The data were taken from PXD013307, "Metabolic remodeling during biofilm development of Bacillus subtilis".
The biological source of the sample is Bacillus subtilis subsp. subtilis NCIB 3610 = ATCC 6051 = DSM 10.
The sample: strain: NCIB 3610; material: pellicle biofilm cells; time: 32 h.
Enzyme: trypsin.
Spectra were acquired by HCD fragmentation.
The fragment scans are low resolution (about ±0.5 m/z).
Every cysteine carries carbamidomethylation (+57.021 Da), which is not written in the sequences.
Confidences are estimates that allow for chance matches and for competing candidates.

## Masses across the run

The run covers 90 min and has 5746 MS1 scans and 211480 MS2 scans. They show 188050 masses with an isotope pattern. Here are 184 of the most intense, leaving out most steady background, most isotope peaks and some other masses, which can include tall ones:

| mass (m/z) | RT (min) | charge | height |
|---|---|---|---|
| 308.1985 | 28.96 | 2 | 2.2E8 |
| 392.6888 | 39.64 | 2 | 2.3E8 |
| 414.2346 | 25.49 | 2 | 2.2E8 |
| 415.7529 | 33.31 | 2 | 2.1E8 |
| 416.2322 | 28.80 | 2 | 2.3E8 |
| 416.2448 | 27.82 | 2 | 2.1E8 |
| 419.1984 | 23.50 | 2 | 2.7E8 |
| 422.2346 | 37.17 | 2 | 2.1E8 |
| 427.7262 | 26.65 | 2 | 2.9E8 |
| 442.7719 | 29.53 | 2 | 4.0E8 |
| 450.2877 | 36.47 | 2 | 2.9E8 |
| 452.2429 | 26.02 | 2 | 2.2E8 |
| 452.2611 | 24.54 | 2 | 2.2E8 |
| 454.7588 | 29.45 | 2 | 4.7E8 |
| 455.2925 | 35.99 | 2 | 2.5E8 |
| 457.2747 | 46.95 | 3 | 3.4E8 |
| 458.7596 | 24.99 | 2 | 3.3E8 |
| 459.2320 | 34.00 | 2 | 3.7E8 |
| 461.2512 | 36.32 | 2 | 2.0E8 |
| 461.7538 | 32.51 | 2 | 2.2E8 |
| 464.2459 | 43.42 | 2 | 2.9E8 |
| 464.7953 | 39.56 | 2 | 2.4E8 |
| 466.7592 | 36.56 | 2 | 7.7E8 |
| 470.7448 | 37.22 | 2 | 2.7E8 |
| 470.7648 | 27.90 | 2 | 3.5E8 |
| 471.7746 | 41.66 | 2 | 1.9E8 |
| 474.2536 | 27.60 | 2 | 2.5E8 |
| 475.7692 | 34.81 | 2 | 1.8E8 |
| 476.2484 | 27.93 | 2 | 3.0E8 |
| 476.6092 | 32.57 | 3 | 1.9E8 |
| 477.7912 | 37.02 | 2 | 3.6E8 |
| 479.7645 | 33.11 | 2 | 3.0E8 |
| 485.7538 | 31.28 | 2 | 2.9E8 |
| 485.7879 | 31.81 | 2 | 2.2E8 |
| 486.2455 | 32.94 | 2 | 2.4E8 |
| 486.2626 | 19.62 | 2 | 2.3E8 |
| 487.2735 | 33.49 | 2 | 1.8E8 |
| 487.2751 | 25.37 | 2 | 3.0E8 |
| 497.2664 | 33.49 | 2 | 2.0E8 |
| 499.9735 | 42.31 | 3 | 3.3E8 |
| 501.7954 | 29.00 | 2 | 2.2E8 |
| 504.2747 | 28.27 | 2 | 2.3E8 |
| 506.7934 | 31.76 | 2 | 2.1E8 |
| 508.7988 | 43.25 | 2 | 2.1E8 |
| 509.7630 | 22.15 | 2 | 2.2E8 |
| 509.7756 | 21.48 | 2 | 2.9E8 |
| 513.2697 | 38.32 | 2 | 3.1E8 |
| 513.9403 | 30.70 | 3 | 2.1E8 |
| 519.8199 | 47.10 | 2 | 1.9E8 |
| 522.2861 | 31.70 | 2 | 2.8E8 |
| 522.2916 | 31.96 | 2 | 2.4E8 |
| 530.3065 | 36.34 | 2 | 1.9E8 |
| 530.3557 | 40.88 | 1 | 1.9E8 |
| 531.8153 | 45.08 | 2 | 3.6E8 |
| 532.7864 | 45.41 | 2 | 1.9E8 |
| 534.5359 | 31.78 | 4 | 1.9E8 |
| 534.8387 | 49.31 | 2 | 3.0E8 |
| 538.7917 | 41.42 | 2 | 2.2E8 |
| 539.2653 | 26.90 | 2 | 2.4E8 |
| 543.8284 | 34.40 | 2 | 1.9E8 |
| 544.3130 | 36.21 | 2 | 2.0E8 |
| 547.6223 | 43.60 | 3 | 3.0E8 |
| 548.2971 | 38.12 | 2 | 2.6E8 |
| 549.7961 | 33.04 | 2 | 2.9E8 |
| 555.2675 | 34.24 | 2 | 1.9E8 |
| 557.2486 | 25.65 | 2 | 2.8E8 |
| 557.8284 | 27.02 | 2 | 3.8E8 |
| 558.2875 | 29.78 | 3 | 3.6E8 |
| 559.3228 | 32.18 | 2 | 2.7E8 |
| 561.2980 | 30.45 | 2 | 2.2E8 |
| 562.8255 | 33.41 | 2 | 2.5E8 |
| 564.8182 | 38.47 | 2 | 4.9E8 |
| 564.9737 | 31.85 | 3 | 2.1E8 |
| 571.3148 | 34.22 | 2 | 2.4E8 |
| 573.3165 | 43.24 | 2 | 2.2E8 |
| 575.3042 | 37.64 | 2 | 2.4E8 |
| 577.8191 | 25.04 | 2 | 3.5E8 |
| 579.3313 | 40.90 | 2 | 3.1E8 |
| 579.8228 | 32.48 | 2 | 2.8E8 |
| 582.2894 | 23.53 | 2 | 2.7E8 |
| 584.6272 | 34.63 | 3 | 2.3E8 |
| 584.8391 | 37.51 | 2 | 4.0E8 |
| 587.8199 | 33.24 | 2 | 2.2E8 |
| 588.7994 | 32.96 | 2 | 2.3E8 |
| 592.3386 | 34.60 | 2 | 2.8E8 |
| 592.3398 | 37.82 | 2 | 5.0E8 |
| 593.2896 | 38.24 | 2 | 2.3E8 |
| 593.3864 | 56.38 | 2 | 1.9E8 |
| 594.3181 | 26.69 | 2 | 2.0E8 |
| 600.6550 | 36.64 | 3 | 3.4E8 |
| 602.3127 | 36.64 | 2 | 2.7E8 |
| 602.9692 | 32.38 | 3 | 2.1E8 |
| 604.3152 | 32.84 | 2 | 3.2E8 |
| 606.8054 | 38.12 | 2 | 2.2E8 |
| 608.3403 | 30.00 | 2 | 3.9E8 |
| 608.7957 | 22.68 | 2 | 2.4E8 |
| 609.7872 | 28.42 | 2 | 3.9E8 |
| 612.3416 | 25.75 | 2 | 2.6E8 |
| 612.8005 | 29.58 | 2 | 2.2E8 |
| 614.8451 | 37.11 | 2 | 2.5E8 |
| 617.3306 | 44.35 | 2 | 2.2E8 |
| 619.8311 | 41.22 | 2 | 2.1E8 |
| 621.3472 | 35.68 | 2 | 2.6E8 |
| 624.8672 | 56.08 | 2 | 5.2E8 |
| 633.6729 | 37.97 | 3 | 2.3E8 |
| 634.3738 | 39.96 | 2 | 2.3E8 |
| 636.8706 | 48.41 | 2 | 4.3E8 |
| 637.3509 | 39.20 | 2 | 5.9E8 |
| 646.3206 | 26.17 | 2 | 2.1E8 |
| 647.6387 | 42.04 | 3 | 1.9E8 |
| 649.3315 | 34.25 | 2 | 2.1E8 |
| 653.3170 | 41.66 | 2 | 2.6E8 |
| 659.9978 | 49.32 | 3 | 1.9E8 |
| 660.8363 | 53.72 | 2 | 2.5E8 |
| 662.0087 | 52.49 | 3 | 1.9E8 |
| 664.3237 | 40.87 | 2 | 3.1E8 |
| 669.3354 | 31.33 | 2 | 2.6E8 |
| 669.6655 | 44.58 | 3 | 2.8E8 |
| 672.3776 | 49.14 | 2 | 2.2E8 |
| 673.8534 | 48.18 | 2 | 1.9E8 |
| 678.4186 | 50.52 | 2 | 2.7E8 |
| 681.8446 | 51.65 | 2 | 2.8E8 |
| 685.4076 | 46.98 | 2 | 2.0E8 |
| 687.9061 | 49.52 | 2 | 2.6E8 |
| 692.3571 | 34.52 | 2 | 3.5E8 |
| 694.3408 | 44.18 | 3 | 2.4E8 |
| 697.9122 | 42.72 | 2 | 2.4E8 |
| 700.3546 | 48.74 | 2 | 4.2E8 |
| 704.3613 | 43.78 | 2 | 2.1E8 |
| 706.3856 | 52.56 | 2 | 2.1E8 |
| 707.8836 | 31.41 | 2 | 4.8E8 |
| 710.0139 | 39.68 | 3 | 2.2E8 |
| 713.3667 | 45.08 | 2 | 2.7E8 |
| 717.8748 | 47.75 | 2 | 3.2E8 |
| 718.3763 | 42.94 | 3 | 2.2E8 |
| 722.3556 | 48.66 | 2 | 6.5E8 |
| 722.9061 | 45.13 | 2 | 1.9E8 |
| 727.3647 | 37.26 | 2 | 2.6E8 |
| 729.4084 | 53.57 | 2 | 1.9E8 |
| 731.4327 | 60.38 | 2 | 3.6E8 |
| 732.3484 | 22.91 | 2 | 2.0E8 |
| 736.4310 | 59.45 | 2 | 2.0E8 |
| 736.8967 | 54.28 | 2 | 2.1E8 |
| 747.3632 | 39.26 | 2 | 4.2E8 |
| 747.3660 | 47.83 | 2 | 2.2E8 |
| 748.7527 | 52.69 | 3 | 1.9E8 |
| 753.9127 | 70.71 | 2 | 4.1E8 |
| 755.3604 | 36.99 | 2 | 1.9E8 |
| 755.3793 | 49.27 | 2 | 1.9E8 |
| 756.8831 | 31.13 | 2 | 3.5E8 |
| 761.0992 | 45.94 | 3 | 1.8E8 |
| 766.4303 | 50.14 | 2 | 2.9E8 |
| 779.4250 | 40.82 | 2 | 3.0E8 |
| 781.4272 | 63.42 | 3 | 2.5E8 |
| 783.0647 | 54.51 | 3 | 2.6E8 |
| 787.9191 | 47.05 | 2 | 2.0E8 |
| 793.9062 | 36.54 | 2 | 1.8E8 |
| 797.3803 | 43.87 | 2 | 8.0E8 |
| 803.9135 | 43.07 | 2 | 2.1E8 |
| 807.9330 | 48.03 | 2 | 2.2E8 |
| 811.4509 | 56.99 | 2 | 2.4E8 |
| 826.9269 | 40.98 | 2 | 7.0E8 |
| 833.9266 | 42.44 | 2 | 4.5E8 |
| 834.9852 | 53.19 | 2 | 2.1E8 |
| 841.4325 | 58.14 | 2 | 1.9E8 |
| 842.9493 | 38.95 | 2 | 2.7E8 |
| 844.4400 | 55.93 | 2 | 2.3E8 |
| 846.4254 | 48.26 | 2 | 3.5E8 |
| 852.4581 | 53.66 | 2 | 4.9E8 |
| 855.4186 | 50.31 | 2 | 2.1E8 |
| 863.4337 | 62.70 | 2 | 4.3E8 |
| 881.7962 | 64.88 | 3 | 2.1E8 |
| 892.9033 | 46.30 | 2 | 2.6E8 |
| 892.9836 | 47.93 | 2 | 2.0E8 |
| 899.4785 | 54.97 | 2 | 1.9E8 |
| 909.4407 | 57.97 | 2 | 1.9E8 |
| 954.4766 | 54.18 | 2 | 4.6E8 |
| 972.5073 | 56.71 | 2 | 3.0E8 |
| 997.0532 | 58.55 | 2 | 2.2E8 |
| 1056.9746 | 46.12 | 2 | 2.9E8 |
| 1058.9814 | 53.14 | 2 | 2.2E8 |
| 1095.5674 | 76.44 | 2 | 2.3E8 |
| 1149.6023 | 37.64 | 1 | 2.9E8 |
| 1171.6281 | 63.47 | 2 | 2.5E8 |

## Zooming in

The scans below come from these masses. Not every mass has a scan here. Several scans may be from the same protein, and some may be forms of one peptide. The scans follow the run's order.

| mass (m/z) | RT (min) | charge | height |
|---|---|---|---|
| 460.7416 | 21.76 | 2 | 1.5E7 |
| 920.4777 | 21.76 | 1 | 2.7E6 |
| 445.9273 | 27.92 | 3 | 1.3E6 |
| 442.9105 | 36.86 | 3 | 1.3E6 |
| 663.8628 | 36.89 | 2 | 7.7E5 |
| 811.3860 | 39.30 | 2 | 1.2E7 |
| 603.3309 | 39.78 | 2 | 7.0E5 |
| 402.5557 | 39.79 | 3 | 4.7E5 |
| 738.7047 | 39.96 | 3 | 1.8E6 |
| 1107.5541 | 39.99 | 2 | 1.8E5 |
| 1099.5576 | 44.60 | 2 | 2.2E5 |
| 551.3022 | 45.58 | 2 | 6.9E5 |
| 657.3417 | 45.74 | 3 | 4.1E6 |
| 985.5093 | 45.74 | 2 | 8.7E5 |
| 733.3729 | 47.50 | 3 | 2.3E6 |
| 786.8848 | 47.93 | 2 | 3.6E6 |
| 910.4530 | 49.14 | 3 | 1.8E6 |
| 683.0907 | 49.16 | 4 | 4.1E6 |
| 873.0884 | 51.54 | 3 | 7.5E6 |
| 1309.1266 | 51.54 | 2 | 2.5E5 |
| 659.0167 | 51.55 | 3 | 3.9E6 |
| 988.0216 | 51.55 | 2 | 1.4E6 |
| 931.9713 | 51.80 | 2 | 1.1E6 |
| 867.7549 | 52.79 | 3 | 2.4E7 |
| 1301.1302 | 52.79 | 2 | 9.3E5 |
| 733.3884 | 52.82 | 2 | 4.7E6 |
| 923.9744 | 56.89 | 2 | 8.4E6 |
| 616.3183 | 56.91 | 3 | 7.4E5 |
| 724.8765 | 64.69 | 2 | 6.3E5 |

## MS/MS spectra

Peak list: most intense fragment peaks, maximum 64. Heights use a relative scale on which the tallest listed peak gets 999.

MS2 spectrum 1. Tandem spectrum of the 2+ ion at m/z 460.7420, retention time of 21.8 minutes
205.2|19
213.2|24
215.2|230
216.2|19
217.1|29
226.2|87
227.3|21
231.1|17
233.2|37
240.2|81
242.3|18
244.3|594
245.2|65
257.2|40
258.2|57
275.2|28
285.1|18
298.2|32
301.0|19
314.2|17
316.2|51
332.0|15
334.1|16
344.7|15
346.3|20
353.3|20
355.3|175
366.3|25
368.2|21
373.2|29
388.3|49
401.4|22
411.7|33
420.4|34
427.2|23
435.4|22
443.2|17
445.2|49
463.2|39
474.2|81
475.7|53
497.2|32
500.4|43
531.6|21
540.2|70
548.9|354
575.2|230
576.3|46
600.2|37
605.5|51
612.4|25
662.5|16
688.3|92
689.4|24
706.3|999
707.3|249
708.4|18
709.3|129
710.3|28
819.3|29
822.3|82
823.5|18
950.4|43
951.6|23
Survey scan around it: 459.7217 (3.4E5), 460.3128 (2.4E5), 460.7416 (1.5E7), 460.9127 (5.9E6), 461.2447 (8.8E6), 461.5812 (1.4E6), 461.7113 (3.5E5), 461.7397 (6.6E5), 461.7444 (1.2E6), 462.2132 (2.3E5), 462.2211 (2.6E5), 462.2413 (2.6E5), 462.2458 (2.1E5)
Ions assigned: [(244.3, "y2 +PK"), (373.2, "y3 +E"), (474.2, "y4 +T"), (575.2, "y5 +T"), (706.3, "y6 +M"), (819.3, "y7 +I"), (215.2, "b2 +TI"), (226.2, "y2-18"), (688.3, "y6-18"), (576.3, "y5+i"), (707.3, "y6+i")]
Candidates:
1. TIMTTEPK: 0.99
Source protein: Stage IV sporulation protein A (spoIVA, P35149)

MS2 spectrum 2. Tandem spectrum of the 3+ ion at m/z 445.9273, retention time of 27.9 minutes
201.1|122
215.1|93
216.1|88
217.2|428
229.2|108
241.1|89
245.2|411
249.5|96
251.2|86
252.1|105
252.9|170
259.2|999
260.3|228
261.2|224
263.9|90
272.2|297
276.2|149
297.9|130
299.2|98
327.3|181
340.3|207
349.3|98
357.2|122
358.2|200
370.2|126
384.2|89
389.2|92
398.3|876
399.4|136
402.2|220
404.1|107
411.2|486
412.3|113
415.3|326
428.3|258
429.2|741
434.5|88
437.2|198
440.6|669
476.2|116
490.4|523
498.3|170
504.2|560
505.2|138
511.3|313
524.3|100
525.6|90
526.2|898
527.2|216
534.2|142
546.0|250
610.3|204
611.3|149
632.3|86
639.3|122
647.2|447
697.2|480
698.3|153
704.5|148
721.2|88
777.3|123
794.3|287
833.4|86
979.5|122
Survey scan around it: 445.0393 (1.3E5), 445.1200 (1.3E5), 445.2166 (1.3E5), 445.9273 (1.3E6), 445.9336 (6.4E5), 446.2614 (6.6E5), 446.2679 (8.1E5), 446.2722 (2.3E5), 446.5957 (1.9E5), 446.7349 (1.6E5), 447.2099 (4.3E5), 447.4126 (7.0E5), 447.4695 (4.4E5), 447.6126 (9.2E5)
Ions assigned: [(504.2, "y4"), (252.9, "y4^2"), (632.3, "y5 +K"), (398.3, "y6^2 +Y"), (979.5, "y8 +PS"), (490.4, "y8^2"), (357.2, "b3 +KVE"), (704.5, "b6 +PSY"), (340.3, "b3-17"), (437.2, "b4-17"), (505.2, "y4+i")]
Candidates:
1. KVEPSYKPFLK: 0.98
Source protein: UPF0298 protein YlbG (ylbG, O34658)

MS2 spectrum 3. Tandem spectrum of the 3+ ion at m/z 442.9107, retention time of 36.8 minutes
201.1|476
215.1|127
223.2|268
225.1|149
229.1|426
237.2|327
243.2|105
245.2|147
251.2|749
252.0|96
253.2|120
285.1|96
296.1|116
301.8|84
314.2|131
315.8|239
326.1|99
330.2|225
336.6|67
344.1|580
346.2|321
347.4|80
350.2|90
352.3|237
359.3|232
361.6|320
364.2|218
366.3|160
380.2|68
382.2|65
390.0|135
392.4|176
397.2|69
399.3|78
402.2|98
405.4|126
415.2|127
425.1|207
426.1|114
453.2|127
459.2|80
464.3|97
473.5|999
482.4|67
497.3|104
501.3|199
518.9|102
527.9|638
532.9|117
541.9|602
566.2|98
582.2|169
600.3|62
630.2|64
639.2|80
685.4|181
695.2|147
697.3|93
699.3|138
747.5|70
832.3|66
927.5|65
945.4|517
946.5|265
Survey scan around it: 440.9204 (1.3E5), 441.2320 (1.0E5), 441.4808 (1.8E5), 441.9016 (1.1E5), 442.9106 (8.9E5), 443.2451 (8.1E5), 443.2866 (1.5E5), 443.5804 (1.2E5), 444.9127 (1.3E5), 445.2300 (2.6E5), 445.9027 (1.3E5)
Ions assigned: [(245.2, "y2 +IL"), (382.2, "y3 +H"), (497.3, "y4 +D"), (697.3, "y6 +SI"), (482.4, "y8^2 +HE"), (364.2, "b3 +HLL"), (501.3, "b4 +H"), (630.2, "b5 +E"), (315.8, "b5^2"), (359.3, "b6^2 +S"), (945.4, "b8 +ID"), (473.5, "b8^2"), (541.9, "b9^2 +H"), (361.6, "b9^3"), (399.3, "b10^3 +I"), (346.2, "b3-18"), (350.2, "b6-18^2"), (927.5, "b8-18"), (464.3, "b8-18^2"), (532.9, "b9-18^2"), (223.2, "a2"), (251.2, "b2 or b4^2"), (946.5, "b8+i")]
Candidates:
1. HLLHESIDHIL: 0.99
Source protein: SPbeta prophage-derived uncharacterized protein YopH (yopH, O31930)

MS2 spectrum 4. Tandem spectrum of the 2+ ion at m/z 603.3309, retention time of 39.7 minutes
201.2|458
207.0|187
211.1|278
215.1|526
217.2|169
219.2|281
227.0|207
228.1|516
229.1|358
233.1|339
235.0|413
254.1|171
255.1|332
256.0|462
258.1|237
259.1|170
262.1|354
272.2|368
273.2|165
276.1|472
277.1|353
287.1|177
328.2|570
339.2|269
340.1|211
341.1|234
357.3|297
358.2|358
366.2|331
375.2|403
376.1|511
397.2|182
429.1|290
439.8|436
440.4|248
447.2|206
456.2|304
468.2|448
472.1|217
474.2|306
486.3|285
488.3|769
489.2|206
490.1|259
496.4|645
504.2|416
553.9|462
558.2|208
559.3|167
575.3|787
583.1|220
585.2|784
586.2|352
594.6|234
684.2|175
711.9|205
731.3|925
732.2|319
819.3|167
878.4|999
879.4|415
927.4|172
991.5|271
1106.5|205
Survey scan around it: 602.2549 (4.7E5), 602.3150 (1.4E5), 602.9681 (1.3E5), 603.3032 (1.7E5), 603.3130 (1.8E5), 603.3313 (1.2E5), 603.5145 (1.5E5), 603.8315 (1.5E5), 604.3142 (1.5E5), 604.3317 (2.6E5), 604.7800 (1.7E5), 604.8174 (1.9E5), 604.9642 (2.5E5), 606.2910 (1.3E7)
Ions assigned: [(375.2, "y3 +AER"), (488.3, "y4 +I"), (731.3, "y6 +KD"), (366.2, "y6^2"), (878.4, "y7 +F"), (439.8, "y7^2"), (991.5, "y8 +I"), (496.4, "y8^2"), (1106.5, "y9 +D"), (553.9, "y9^2"), (215.1, "b2 +VD"), (328.2, "b3 +I"), (287.1, "y2-17"), (447.2, "a4"), (357.3, "y6-18^2 or y3-18"), (594.6, "prec-18^2"), (489.2, "y4+i"), (732.2, "y6+i"), (879.4, "y7+i")]
Candidates:
1. VDIFKDIAER: 0.99
Source protein: Stage IV sporulation protein A (spoIVA, P35149)

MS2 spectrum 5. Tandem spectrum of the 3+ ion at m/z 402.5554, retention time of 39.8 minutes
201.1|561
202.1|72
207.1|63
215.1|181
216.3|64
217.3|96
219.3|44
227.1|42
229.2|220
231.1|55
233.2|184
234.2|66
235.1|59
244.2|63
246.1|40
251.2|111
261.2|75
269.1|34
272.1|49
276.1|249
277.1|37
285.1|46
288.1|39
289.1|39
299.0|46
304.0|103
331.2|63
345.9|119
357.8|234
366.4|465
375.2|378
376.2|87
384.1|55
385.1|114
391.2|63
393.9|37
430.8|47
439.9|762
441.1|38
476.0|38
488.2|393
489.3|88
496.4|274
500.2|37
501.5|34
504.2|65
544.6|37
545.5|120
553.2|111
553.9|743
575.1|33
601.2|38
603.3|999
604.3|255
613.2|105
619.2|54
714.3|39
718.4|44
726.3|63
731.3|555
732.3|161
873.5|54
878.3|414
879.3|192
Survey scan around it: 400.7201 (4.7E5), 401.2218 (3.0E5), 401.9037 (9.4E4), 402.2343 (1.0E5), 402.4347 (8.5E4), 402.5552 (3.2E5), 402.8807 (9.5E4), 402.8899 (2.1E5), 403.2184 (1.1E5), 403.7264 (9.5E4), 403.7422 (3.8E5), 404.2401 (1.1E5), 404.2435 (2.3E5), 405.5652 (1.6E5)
The same neutral mass as scan 4, in a different charge state and at about the same time. Recurring here: scan 4's y3, y4, y6, y6^2, y7, y7^2, y8^2 and y9^2.
Ions assigned: [(304.0, "y2 +ER"), (375.2, "y3 +A"), (488.2, "y4 +I"), (731.3, "y6 +KD"), (366.4, "y6^2"), (878.3, "y7 +F"), (439.9, "y7^2"), (496.4, "y8^2 +I"), (553.9, "y9^2 +D"), (215.1, "b2 +VD"), (718.4, "b6"), (603.3, "y5 or b5"), (376.2, "y3+i"), (489.3, "y4+i"), (732.3, "y6+i"), (879.3, "y7+i")]
Candidates:
1. VDIFKDIAER: 0.99
Source protein: Stage IV sporulation protein A (spoIVA, P35149)

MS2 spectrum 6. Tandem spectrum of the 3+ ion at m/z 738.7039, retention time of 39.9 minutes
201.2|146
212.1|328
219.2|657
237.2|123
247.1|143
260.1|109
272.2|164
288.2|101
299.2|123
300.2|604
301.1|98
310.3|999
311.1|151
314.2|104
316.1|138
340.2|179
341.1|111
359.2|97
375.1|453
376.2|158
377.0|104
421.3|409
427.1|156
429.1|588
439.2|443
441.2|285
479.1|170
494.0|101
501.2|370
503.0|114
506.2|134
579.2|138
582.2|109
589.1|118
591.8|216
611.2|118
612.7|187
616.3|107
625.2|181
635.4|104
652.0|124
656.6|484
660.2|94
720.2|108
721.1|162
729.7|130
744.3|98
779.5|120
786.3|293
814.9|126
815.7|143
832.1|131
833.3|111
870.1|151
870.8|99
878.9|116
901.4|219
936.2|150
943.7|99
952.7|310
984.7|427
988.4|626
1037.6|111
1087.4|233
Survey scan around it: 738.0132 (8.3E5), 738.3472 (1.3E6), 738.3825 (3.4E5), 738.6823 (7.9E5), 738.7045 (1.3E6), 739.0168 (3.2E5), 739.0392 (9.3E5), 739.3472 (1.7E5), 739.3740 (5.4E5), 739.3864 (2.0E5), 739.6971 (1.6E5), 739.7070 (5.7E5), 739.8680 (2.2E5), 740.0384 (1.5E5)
Ions assigned: [(288.2, "y2 +IR"), (501.2, "y4 +VN"), (616.3, "y5 +D"), (786.3, "y7 +GL"), (901.4, "y8 +D"), (988.4, "y9 +S"), (1087.4, "y10 +V"), (612.7, "y11^2 +H"), (779.5, "y14^2 +M[+15.9949]SV"), (814.9, "y15^2 +A"), (878.9, "y16^2 +Q"), (984.7, "y18^2 +PN"), (656.6, "y18^3"), (247.1, "b2 +FV"), (219.2, "a2"), (316.1, "a3")]
Candidates:
1. FVPNQAM[+15.9949]SVHVSDGLDVNIR: 0.99
Source protein: Stage IV sporulation protein A (spoIVA, P35149)

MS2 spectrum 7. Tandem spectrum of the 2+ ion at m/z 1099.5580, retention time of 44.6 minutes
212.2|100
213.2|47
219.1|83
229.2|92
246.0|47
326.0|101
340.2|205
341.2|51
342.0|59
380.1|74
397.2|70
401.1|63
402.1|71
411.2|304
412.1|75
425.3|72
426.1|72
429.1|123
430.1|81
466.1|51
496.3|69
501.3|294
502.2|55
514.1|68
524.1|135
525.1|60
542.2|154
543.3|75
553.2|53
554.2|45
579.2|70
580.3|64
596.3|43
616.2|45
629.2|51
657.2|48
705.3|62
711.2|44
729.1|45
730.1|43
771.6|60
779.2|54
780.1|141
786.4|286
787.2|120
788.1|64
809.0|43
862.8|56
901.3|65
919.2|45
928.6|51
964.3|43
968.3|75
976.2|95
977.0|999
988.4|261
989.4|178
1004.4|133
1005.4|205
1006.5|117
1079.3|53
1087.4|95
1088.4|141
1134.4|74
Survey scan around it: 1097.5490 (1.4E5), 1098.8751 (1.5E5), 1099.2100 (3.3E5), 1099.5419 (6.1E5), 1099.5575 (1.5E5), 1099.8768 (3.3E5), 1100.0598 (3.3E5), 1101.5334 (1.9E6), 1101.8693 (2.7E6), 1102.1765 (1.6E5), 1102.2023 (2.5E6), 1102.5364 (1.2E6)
Against scan 6, this peptide measures about 15.99 Da lighter. Recurring here: scan 6's y4, y5, y7, y8, y9 and y10.
Ions assigned: [(402.1, "y3 +NIR"), (501.3, "y4 +V"), (616.2, "y5 +D"), (786.4, "y7 +GL"), (901.3, "y8 +D"), (988.4, "y9 +S"), (1087.4, "y10 +V"), (657.2, "b6"), (229.2, "b2-18"), (326.0, "b3-18"), (219.1, "a2"), (629.2, "a6"), (502.2, "y4+i"), (787.2, "y7+i"), (989.4, "y9+i")]
Candidates:
1. FVPNQAMSVHVSDGLDVNIR: 0.99
Source protein: Stage IV sporulation protein A (spoIVA, P35149)

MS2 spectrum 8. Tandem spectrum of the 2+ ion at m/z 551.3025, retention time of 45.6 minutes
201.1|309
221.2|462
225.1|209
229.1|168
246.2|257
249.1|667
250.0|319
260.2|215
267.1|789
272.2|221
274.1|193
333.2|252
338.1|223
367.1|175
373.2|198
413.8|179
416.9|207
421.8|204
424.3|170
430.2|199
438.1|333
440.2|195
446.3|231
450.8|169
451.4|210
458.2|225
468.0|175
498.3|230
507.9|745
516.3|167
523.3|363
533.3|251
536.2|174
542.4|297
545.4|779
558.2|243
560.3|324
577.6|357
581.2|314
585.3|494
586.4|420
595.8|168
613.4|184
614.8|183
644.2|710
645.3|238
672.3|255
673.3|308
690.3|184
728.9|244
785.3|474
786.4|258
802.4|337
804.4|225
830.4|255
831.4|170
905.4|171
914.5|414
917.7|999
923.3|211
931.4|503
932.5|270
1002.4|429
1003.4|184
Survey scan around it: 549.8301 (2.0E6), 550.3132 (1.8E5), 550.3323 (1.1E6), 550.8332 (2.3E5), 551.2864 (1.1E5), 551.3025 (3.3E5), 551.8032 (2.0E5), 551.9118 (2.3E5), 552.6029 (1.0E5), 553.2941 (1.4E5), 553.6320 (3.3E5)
Ions assigned: [(260.2, "y2 +IK"), (373.2, "y3 +I"), (545.4, "y5 +GD"), (644.2, "y6 +V"), (830.4, "y7 +W"), (917.7, "y8 +S"), (507.9, "y9^2 +P"), (272.2, "b3 +SPS"), (458.2, "b4 +W"), (440.2, "b4-18"), (430.2, "a4"), (542.4, "prec-18^2"), (645.3, "y6+i"), (831.4, "y7+i")]
Candidates:
1. SPSWVGDIIK: 0.99
Source protein: SPbeta prophage-derived uncharacterized protein YopH (yopH, O31930)

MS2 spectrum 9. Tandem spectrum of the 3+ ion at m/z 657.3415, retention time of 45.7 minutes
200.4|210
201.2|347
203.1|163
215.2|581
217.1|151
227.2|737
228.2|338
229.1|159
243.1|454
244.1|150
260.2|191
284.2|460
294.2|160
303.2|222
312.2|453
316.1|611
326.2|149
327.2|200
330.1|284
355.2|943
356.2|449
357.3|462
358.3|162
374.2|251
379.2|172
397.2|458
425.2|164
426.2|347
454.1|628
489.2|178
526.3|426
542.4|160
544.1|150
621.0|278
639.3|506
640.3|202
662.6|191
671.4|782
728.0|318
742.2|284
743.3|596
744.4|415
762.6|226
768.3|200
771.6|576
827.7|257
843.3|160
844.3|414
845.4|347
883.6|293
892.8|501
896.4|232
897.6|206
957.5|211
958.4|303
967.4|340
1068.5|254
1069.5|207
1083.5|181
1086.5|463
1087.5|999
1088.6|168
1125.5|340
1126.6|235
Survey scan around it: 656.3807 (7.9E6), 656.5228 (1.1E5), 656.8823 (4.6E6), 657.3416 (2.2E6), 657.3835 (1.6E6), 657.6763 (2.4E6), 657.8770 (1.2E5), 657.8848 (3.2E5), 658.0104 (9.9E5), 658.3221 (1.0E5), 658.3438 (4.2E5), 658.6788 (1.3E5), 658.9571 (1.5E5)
Ions assigned: [(260.2, "y2 +LK"), (397.2, "y3 +H"), (526.3, "y4 +E"), (639.3, "y5 +L"), (768.3, "y6 +E"), (896.4, "y7 +Q"), (967.4, "y8 +A"), (1068.5, "y9 +T"), (1125.5, "y10 +G"), (621.0, "y11^2 +D"), (671.4, "y12^2 +T"), (728.0, "y13^2 +I"), (771.6, "y14^2 +S"), (892.8, "y16^2 +EL"), (316.1, "b3 +SVE"), (379.2, "y3-18"), (640.3, "y5+i"), (1069.5, "y9+i"), (1126.6, "y10+i")]
Candidates:
1. SVELSITDGTAQELEHLK: 0.99
Source protein: SPbeta prophage-derived uncharacterized protein YopH (yopH, O31930)

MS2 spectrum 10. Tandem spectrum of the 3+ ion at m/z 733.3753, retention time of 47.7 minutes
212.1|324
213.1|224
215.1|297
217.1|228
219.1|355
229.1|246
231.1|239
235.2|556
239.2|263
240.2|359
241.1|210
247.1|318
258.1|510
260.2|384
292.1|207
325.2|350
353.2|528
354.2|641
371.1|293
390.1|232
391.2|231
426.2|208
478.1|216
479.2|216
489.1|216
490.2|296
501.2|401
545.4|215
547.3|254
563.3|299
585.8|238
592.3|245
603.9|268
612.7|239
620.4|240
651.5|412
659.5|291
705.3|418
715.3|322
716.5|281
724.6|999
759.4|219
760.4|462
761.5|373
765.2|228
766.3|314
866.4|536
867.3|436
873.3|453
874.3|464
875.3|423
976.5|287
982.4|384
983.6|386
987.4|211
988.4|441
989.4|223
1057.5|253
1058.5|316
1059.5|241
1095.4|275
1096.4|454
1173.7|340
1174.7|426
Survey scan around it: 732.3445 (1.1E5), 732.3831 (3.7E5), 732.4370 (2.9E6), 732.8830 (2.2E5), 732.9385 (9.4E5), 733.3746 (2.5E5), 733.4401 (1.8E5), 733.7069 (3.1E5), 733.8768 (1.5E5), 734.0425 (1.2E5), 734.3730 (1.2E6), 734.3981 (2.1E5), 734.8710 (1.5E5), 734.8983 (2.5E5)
Compared with scan 6, this peptide measures about 15.99 Da lighter. Recurring here: scan 6's b2, y4, y9 and y11^2. Shifted by that mass, divided by the ion's charge: that scan's y18^2 to 976.5, y18^3 to 651.5.
Ions assigned: [(501.2, "y4"), (988.4, "y9"), (612.7, "y11^2 +HV"), (976.5, "y18^2"), (651.5, "y18^3"), (247.1, "b2 +FV"), (603.9, "y11-18^2"), (229.1, "b2-18"), (547.3, "b10-18^2"), (219.1, "a2"), (989.4, "y9+i")]
Candidates:
1. FVPNQAMSVHVSDGLDVNIR: 0.85
Source protein: Stage IV sporulation protein A (spoIVA, P35149)

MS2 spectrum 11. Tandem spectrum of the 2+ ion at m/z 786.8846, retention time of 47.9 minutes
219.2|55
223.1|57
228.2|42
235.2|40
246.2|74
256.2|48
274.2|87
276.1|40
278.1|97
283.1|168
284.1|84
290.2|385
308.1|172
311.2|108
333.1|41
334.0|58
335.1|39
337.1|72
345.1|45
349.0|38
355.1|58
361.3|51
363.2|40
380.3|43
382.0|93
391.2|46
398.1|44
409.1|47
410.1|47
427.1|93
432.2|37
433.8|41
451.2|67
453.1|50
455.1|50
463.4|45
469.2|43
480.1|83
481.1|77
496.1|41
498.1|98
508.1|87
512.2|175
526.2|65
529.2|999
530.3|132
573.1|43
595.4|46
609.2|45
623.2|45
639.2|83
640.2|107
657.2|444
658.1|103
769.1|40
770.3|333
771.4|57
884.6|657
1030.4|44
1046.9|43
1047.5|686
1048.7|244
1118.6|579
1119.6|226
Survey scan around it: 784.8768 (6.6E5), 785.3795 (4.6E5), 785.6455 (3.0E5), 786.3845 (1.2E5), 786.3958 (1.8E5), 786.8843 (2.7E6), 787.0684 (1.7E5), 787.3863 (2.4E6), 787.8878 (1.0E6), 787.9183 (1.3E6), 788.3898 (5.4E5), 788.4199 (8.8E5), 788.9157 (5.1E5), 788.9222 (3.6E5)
Ions assigned: [(246.2, "y2 +AR"), (432.2, "y3 +W"), (529.2, "y4 +P"), (657.2, "y5 +Q"), (770.3, "y6 +I"), (884.6, "y7 +N"), (1047.5, "y8 +Y"), (1118.6, "y9 +A"), (308.1, "b3 +GSY"), (455.1, "b4 +F"), (526.2, "b5 +A"), (228.2, "y2-18"), (512.2, "y4-17"), (640.2, "y5-17"), (290.2, "b3-18"), (508.1, "b5-18"), (427.1, "a4"), (530.3, "y4+i"), (658.1, "y5+i"), (771.4, "y6+i"), (1048.7, "y8+i"), (1119.6, "y9+i")]
Candidates:
1. GSYFAYNIQPWAR: 0.99
Source protein: SPbeta prophage-derived uncharacterized protein YopH (yopH, O31930)

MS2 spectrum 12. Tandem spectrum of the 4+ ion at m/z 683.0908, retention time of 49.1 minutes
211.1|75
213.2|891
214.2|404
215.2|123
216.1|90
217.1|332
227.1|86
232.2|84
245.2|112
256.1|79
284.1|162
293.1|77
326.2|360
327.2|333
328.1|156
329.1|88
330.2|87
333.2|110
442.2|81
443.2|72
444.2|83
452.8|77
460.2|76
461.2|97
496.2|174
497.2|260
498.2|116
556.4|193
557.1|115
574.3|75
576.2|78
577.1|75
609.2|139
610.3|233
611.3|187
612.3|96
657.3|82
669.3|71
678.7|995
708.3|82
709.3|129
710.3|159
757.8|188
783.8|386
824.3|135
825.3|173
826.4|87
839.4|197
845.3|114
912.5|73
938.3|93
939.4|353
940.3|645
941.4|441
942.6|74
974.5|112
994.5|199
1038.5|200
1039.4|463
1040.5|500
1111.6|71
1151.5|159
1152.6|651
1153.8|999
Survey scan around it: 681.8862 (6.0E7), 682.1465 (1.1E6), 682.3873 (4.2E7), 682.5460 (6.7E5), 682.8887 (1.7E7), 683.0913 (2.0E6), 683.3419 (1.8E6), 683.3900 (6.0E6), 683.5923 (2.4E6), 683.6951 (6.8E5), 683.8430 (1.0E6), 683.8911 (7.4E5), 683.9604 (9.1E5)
Ions assigned: [(461.2, "y4"), (574.3, "y5 +I"), (845.3, "y8 +AAE"), (974.5, "y9 +E"), (1111.6, "y10 +H"), (452.8, "y12^3 +PF"), (783.8, "y14^2 +PI"), (912.5, "y16^2 +EE"), (245.2, "b2 +MI"), (460.2, "b4 +NT"), (444.2, "y4-17"), (669.3, "y12-18^2"), (227.1, "b2-18"), (442.2, "b4-18"), (217.1, "a2"), (556.4, "y5-18 or y10^2")]
Candidates:
1. MINTPWYEEPIPFHEAAEIGTRK: 0.99
Source protein: Stage IV sporulation protein A (spoIVA, P35149)

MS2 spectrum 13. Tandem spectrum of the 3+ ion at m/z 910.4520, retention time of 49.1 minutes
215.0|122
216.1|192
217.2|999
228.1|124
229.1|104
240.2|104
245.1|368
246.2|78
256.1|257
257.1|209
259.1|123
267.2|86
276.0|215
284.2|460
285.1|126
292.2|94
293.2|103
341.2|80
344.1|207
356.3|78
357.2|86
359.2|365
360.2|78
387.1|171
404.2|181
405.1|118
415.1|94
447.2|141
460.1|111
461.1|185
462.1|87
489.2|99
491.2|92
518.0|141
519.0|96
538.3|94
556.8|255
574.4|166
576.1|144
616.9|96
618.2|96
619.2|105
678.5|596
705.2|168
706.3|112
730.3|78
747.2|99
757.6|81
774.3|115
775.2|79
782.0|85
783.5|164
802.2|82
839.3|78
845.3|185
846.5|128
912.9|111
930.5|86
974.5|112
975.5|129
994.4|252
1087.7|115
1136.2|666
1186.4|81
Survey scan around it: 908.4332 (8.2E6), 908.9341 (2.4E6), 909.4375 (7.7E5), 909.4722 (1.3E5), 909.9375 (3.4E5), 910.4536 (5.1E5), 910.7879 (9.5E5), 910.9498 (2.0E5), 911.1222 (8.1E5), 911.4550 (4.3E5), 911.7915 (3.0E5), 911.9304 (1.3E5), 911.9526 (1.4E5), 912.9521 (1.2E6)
Same neutral mass as scan 12, at another charge and at about the same time. Recurring here: scan 12's b2, b4, y4, y5, y8, y9, y14^2 and y16^2.
Ions assigned: [(404.2, "y3 +TRK"), (461.1, "y4 +G"), (574.4, "y5 +I"), (774.3, "y7 +AE"), (845.3, "y8 +A"), (974.5, "y9 +E"), (678.5, "y12^2 +PFH"), (783.5, "y14^2 +PI"), (912.9, "y16^2 +EE"), (994.4, "y17^2 +Y"), (1186.4, "y20^2 +TPW"), (245.1, "b2 +MI"), (359.2, "b3 +N"), (460.1, "b4 +T"), (387.1, "y3-17"), (341.2, "b3-18"), (217.2, "a2"), (360.2, "b3+i"), (846.5, "y8+i")]
Candidates:
1. MINTPWYEEPIPFHEAAEIGTRK: 0.99
Source protein: Stage IV sporulation protein A (spoIVA, P35149)

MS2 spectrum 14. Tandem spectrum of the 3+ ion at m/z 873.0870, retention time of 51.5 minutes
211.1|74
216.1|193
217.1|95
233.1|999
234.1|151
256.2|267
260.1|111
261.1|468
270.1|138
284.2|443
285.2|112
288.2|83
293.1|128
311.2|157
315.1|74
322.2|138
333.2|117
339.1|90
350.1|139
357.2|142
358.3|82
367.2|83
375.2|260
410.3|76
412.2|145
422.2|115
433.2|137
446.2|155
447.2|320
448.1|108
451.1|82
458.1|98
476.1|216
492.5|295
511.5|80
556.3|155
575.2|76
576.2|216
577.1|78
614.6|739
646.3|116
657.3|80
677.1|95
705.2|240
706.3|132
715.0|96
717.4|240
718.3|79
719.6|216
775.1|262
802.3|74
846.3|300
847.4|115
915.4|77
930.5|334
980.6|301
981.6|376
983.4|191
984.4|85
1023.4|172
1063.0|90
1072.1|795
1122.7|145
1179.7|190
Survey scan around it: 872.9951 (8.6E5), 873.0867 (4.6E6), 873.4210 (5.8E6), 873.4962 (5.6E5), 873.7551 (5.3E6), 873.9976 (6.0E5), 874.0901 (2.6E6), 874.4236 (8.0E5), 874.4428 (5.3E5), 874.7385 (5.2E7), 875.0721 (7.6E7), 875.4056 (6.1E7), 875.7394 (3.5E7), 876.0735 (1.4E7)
Ions assigned: [(333.2, "y3 +GTR"), (446.2, "y4 +I"), (575.2, "y5 +E"), (288.2, "y5^2"), (646.3, "y6 +A"), (717.4, "y7 +A"), (846.3, "y8 +E"), (983.4, "y9 +H"), (614.6, "y11^2 +PF"), (719.6, "y13^2 +PI"), (715.0, "y18^3"), (261.1, "b2 +M[+15.9949]I"), (375.2, "b3 +N"), (476.1, "b4 +T"), (315.1, "y3-18"), (458.1, "b4-18"), (233.1, "a2"), (1023.4, "a8 or y17^2"), (718.3, "y7+i"), (847.4, "y8+i"), (984.4, "y9+i")]
Candidates:
1. M[+15.9949]INTPWYEEPIPFHEAAEIGTR: 0.99
Source protein: Stage IV sporulation protein A (spoIVA, P35149)

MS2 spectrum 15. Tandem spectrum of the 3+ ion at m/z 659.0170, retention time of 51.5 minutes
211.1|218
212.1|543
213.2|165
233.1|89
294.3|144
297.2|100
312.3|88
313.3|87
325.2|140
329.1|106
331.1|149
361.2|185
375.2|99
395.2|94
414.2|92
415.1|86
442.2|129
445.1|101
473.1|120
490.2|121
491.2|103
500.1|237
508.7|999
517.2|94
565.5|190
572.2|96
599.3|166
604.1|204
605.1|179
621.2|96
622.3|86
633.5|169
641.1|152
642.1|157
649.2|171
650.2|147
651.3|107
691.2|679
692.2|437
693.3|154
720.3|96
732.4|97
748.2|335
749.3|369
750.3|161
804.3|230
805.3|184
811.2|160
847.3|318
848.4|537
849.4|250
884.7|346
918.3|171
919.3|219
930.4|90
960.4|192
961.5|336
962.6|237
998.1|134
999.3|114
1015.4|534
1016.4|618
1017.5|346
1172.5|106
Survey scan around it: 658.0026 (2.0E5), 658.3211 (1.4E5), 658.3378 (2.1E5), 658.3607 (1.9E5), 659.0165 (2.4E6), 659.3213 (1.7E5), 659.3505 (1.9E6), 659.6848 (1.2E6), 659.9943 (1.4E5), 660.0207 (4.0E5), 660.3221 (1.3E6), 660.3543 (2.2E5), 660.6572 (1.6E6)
Ions assigned: [(361.2, "y3 +ADR"), (490.2, "y4 +E"), (604.1, "y5 +N"), (691.2, "y6 +S"), (804.3, "y7 +I"), (918.3, "y8 +N"), (1015.4, "y9 +P"), (508.7, "y9^2"), (649.2, "b5"), (325.2, "b5^2"), (748.2, "b6 +V"), (847.3, "b7 +V"), (960.4, "b8 +L"), (473.1, "y4-17"), (720.3, "y13^2 or a6")]
Candidates:
1. KFMELVVLPNISNEADR: 0.99
Source protein: Stage IV sporulation protein A (spoIVA, P35149)

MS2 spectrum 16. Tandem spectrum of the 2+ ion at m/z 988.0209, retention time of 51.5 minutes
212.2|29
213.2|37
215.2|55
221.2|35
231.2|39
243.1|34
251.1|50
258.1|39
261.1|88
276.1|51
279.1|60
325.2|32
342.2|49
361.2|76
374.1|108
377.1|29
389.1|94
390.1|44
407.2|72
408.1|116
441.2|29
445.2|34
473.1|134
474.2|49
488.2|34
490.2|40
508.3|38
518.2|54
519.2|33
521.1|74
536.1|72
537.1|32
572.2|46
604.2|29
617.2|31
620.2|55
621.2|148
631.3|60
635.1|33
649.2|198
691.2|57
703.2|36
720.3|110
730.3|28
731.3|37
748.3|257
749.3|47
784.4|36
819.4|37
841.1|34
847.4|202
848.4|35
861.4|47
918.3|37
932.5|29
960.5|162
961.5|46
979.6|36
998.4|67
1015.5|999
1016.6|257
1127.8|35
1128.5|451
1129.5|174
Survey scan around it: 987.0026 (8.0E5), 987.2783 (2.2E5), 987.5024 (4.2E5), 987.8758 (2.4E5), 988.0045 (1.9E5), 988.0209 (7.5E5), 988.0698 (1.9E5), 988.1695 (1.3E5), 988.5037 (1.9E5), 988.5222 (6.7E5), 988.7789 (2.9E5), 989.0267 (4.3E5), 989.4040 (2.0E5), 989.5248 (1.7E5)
Same neutral mass as scan 15, in a different charge state and at about the same time. Shared peaks include scan 15's b7, b8, y3, y4, y5, y6, y8 and y9.
Ions assigned: [(361.2, "y3 +ADR"), (490.2, "y4 +E"), (604.2, "y5 +N"), (691.2, "y6 +S"), (918.3, "y8 +NI"), (1015.5, "y9 +P"), (1128.5, "y10 +L"), (276.1, "b2 +KF"), (407.2, "b3 +M"), (649.2, "b5 +EL"), (748.3, "b6 +V"), (847.4, "b7 +V"), (960.5, "b8 +L"), (473.1, "y4-17"), (998.4, "y9-17"), (258.1, "b2-18"), (389.1, "b3-18"), (518.2, "b4-18"), (631.3, "b5-18"), (730.3, "b6-18"), (731.3, "b6-17"), (621.2, "a5"), (819.4, "a7"), (932.5, "a8"), (720.3, "y13^2 or a6"), (474.2, "y4-17+i"), (749.3, "b6+i"), (848.4, "b7+i"), (961.5, "b8+i"), (1016.6, "y9+i"), (1129.5, "y10+i")]
Candidates:
1. KFMELVVLPNISNEADR: 0.99
Source protein: Stage IV sporulation protein A (spoIVA, P35149)

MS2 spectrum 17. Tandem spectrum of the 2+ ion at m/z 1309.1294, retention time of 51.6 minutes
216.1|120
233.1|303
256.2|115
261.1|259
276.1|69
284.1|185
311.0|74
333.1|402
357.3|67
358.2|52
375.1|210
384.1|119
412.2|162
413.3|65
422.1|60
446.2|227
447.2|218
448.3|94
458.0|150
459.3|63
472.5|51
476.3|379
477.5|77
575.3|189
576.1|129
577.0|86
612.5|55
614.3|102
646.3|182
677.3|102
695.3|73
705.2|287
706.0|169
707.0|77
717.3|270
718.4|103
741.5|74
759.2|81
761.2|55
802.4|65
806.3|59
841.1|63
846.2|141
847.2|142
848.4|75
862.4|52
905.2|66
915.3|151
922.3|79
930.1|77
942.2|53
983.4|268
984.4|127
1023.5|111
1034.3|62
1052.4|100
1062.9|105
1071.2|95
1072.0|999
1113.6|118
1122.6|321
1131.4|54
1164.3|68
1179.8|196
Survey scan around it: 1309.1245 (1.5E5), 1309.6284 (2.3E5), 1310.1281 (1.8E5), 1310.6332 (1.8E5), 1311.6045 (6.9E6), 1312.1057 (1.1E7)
The same neutral mass as scan 14, at another charge and at about the same time. The peaks in common include scan 14's b4, y3, y4, y5, y6, y7, y9 and y11^2.
Ions assigned: [(276.1, "y2 +TR"), (333.1, "y3 +G"), (446.2, "y4 +I"), (575.3, "y5 +E"), (646.3, "y6 +A"), (717.3, "y7 +A"), (983.4, "y9 +HE"), (614.3, "y11^2 +PF"), (930.1, "y16^2"), (1072.0, "y18^2 +PW"), (261.1, "b2 +M[+15.9949]I"), (375.1, "b3 +N"), (476.3, "b4 +T"), (759.2, "b6 +PW"), (922.3, "b7 +Y"), (357.3, "b3-18"), (459.3, "b4-17"), (905.2, "b7-17"), (1034.3, "b8-17"), (233.1, "a2"), (477.5, "b4+i"), (718.4, "y7+i"), (984.4, "y9+i")]
Candidates:
1. M[+15.9949]INTPWYEEPIPFHEAAEIGTR: 0.99
Source protein: Stage IV sporulation protein A (spoIVA, P35149)

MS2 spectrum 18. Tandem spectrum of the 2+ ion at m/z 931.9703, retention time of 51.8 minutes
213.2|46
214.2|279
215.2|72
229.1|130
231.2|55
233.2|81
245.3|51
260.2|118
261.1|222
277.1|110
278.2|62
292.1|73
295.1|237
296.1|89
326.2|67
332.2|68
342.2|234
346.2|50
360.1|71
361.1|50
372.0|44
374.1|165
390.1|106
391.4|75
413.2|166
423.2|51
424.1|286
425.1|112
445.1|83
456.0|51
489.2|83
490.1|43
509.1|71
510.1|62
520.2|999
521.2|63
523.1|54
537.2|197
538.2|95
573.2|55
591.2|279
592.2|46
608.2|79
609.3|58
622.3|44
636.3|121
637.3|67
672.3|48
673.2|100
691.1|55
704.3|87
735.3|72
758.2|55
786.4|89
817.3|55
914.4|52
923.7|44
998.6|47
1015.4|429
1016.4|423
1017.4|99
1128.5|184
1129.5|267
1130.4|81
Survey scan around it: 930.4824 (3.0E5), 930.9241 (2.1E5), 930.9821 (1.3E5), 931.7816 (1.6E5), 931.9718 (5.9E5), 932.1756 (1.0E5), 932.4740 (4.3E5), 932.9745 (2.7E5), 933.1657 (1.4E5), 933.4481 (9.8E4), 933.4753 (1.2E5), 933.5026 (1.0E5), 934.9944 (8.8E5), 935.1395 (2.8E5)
Relative to scan 16, the neutral mass is about 112.10 Da lighter. The peaks in common include scan 16's y3, y4, y6, y9 and y10. Shifted by that mass: scan 16's b3 to 295.1 (b2 here), b5 to 537.2 (b4 here), b6 to 636.3 (b5 here), b7 to 735.3 (b6 here).
Ions assigned: [(361.1, "y3 +ADR"), (490.1, "y4 +E"), (691.1, "y6 +SN"), (1015.4, "y9 +PNI"), (1128.5, "y10 +L"), (295.1, "b2 +FM[+15.9949]"), (424.1, "b3 +E"), (537.2, "b4 +L"), (636.3, "b5 +V"), (735.3, "b6 +V"), (673.2, "y6-18"), (786.4, "y7-18"), (277.1, "b2-18"), (608.2, "a5"), (425.1, "b3+i"), (538.2, "b4+i"), (637.3, "b5+i")]
Candidates:
1. FM[+15.9949]ELVVLPNISNEADR: 0.99
Source protein: Stage IV sporulation protein A (spoIVA, P35149)

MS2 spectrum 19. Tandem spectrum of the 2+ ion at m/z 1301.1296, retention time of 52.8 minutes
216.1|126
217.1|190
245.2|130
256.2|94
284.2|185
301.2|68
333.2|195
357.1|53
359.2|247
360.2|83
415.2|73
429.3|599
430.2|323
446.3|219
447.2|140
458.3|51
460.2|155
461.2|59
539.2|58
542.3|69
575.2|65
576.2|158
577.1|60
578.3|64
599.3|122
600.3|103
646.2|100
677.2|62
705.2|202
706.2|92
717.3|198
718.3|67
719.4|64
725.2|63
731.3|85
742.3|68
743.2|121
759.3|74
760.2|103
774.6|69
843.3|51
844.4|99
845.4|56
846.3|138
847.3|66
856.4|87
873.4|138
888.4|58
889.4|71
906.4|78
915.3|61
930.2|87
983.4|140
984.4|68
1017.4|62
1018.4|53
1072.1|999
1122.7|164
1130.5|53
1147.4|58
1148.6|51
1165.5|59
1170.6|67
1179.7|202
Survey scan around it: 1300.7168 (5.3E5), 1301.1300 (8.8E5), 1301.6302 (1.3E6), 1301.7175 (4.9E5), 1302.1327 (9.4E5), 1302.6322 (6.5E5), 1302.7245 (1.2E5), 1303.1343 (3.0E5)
Compared with scan 14, this peptide measures about 15.99 Da lighter. Recurring here: that scan's y3, y4, y5, y6, y7, y8 and y9. Shifted by that mass: scan 14's b2 to 245.2, b3 to 359.2, b4 to 460.2.
Ions assigned: [(333.2, "y3 +GTR"), (446.3, "y4 +I"), (575.2, "y5 +E"), (646.2, "y6 +A"), (717.3, "y7 +A"), (846.3, "y8 +E"), (983.4, "y9 +H"), (1130.5, "y10 +F"), (930.2, "y16^2"), (245.2, "b2 +MI"), (359.2, "b3 +N"), (460.2, "b4 +T"), (743.2, "b6 +PW"), (906.4, "b7 +Y"), (429.3, "y4-17"), (539.2, "b5-18"), (725.2, "b6-18"), (888.4, "b7-18"), (889.4, "b7-17"), (1017.4, "b8-18"), (1147.4, "b9-17"), (217.1, "a2"), (360.2, "b3+i"), (461.2, "b4+i"), (718.3, "y7+i"), (847.3, "y8+i"), (984.4, "y9+i")]
Candidates:
1. MINTPWYEEPIPFHEAAEIGTR: 0.99
Source protein: Stage IV sporulation protein A (spoIVA, P35149)

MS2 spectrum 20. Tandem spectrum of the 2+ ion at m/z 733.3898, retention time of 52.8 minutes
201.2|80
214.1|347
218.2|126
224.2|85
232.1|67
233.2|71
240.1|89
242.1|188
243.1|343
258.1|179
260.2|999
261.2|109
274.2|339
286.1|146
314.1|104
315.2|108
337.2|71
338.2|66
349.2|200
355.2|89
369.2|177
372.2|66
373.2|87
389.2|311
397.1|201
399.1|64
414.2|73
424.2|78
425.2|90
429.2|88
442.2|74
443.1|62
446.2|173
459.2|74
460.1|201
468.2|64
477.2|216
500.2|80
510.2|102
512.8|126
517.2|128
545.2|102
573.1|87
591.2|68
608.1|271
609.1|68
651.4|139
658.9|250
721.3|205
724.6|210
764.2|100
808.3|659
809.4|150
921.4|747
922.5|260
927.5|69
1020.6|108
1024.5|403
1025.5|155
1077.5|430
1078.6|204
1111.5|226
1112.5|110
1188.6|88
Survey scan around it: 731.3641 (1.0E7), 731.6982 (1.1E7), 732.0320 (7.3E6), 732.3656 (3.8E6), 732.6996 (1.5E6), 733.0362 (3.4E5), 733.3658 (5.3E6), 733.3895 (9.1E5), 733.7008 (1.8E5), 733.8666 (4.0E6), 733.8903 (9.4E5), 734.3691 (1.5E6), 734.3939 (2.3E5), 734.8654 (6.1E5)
Ions assigned: [(274.2, "y2 +VR"), (389.2, "y3 +D"), (651.4, "y5 +FD"), (764.2, "y6 +I"), (927.5, "y7 +Y"), (1024.5, "y8 +P"), (512.8, "y8^2"), (1111.5, "y9 +S"), (242.1, "b2 +QI"), (355.2, "b3 +L"), (442.2, "b4 +S"), (1077.5, "b9"), (372.2, "y3-17"), (224.2, "b2-18"), (337.2, "b3-18"), (424.2, "b4-18"), (425.2, "b4-17"), (214.1, "a2"), (414.2, "a4"), (724.6, "prec-18^2"), (1025.5, "y8+i"), (1078.6, "b9+i"), (1112.5, "y9+i")]
Candidates:
1. QILSPYIFDDVR: 0.99
Source protein: SPbeta prophage-derived uncharacterized protein YopH (yopH, O31930)

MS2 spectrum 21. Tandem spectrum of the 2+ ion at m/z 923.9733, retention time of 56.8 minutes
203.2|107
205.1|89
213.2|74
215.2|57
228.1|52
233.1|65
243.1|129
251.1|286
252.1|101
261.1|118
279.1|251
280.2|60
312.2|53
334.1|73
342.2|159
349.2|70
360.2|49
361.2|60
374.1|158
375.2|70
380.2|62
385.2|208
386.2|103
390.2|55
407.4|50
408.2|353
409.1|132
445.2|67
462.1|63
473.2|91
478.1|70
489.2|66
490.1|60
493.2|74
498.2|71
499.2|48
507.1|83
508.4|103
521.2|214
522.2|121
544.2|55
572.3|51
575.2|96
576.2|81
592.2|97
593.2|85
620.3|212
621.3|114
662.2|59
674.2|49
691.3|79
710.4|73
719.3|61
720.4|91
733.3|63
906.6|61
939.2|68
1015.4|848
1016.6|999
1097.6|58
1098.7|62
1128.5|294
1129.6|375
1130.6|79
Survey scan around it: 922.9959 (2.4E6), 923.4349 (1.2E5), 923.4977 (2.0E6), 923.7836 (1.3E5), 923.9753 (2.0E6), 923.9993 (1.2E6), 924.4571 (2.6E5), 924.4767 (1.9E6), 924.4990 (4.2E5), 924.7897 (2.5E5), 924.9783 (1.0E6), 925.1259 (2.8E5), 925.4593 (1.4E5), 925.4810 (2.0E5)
Compared with scan 18, this peptide measures about 15.99 Da lighter. Shared peaks include scan 18's y3, y4, y6, y9 and y10. Moved by the same mass: scan 18's b2 to 279.1, b3 to 408.2, b4 to 521.2, b5 to 620.3, b6 to 719.3.
Ions assigned: [(361.2, "y3 +ADR"), (490.1, "y4 +E"), (691.3, "y6 +SN"), (1015.4, "y9 +PNI"), (508.4, "y9^2"), (1128.5, "y10 +L"), (720.4, "y13^2 +LVV"), (279.1, "b2 +FM"), (408.2, "b3 +E"), (521.2, "b4 +L"), (620.3, "b5 +V"), (719.3, "b6 +V"), (473.2, "y4-17"), (674.2, "y6-17"), (261.1, "b2-18"), (390.2, "b3-18"), (251.1, "a2"), (380.2, "a3"), (493.2, "a4"), (592.2, "a5"), (409.1, "b3+i"), (621.3, "b5+i")]
Candidates:
1. FMELVVLPNISNEADR: 0.99
Source protein: Stage IV sporulation protein A (spoIVA, P35149)

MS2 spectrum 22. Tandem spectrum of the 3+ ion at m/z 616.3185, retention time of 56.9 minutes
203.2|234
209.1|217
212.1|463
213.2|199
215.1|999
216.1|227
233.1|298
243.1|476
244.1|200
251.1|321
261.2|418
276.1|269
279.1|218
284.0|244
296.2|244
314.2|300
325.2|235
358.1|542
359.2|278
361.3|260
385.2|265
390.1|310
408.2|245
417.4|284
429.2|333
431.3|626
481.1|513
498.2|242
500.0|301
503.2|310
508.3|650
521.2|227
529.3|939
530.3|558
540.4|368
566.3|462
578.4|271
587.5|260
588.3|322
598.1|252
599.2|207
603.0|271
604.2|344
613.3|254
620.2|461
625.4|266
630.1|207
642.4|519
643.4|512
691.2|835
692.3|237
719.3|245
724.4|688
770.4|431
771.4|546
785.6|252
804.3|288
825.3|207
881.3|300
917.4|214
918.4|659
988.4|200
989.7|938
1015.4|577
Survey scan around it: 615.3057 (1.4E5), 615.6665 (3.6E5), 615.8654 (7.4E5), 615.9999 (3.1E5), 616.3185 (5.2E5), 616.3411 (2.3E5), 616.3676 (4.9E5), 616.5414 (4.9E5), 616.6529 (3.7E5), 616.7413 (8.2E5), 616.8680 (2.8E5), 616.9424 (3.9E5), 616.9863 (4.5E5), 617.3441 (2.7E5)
The same neutral mass as scan 21, at another charge and at about the same time. Shared peaks include scan 21's b3, b4, b5, b6, y3, y6, y9 and y9^2.
Ions assigned: [(361.3, "y3 +ADR"), (604.2, "y5 +NE"), (691.2, "y6 +S"), (804.3, "y7 +I"), (918.4, "y8 +N"), (1015.4, "y9 +P"), (508.3, "y9^2"), (279.1, "b2 +FM"), (408.2, "b3 +E"), (521.2, "b4 +L"), (620.2, "b5 +V"), (719.3, "b6 +V"), (613.3, "b11-18^2"), (251.1, "a2"), (692.3, "y6+i")]
Candidates:
1. FMELVVLPNISNEADR: 0.99
Source protein: Stage IV sporulation protein A (spoIVA, P35149)

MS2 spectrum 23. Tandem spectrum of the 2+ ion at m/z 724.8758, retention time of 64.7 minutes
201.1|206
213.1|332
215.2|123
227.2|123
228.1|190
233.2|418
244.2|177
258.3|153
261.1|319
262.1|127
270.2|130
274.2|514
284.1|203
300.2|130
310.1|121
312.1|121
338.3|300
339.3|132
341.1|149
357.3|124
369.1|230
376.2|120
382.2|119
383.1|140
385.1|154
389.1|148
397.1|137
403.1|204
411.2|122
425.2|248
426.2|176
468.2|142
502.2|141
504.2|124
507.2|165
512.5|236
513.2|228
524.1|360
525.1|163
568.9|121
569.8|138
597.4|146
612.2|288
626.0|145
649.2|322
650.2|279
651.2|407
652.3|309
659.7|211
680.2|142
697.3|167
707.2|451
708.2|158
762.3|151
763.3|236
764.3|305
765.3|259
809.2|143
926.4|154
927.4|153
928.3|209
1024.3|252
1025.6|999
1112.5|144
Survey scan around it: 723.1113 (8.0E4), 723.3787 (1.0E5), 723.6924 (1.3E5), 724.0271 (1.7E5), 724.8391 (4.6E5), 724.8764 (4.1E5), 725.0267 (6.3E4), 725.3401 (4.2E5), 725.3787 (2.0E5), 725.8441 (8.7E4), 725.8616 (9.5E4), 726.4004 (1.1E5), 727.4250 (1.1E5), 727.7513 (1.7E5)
Compared with scan 20, this peptide measures about 17.03 Da lighter. Recurring here: scan 20's y2, y3, y5, y6 and y8. Moved by the same mass: that scan's b3 to 338.3, b4 to 425.2.
Ions assigned: [(274.2, "y2 +VR"), (389.1, "y3 +D"), (651.2, "y5 +FD"), (764.3, "y6 +I"), (1024.3, "y8 +PY"), (338.3, "b3 +[-17.0265]-QIL"), (425.2, "b4 +S"), (928.3, "b8-17"), (310.1, "a3"), (397.1, "a4"), (504.2, "y4 or b5-18")]
Candidates:
1. [-17.0265]-QILSPYIFDDVR: 0.99
Source protein: SPbeta prophage-derived uncharacterized protein YopH (yopH, O31930)

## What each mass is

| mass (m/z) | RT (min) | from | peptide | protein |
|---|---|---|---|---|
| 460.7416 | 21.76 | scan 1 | TIMTTEPK | spoIVA |
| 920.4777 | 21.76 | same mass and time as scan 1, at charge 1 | TIMTTEPK | spoIVA |
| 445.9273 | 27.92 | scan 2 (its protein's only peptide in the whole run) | KVEPSYKPFLK | ylbG (rests on one peptide) |
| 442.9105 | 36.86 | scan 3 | HLLHESIDHIL | yopH |
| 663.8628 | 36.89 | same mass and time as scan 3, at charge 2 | HLLHESIDHIL | yopH |
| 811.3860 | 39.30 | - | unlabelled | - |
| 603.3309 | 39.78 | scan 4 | VDIFKDIAER | spoIVA |
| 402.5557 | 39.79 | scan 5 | VDIFKDIAER | spoIVA |
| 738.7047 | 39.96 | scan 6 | FVPNQAM[+15.9949]SVHVSDGLDVNIR | spoIVA |
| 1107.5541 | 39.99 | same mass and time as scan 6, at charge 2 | FVPNQAM[+15.9949]SVHVSDGLDVNIR | spoIVA |
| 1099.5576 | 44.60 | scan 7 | FVPNQAMSVHVSDGLDVNIR | spoIVA |
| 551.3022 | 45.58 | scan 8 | SPSWVGDIIK | yopH |
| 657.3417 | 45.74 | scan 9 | SVELSITDGTAQELEHLK | yopH |
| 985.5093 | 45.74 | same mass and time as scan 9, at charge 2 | SVELSITDGTAQELEHLK | yopH |
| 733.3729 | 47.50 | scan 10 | FVPNQAMSVHVSDGLDVNIR | spoIVA |
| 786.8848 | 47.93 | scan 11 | GSYFAYNIQPWAR | yopH |
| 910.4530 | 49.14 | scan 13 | MINTPWYEEPIPFHEAAEIGTRK | spoIVA |
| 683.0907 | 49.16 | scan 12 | MINTPWYEEPIPFHEAAEIGTRK | spoIVA |
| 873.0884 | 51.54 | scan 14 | M[+15.9949]INTPWYEEPIPFHEAAEIGTR | spoIVA |
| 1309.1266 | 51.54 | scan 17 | M[+15.9949]INTPWYEEPIPFHEAAEIGTR | spoIVA |
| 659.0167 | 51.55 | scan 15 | KFMELVVLPNISNEADR | spoIVA |
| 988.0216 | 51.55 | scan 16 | KFMELVVLPNISNEADR | spoIVA |
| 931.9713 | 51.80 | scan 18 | FM[+15.9949]ELVVLPNISNEADR | spoIVA |
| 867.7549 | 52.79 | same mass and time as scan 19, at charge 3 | MINTPWYEEPIPFHEAAEIGTR | spoIVA |
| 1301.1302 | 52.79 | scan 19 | MINTPWYEEPIPFHEAAEIGTR | spoIVA |
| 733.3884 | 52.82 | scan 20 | QILSPYIFDDVR | yopH |
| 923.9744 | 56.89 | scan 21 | FMELVVLPNISNEADR | spoIVA |
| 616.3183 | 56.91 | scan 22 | FMELVVLPNISNEADR | spoIVA |
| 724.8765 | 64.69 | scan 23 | [-17.0265]-QILSPYIFDDVR | yopH |

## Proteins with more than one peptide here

- Scans 1, 4, 5, 6, 7, 10, 12, 13, 14, 15, 16, 17, 18, 19, 21 and 22: 7 peptides of Stage IV sporulation protein A (spoIVA, P35149). These scans cover residues 4-13, 36-52, 67-94 and 117-139 of its 492 residues.
- Scans 3, 8, 9, 11, 20 and 23: 5 peptides of SPbeta prophage-derived uncharacterized protein YopH (yopH, O31930). These scans cover residues 8-17, 107-136, 148-160 and 168-178 of its 178 residues.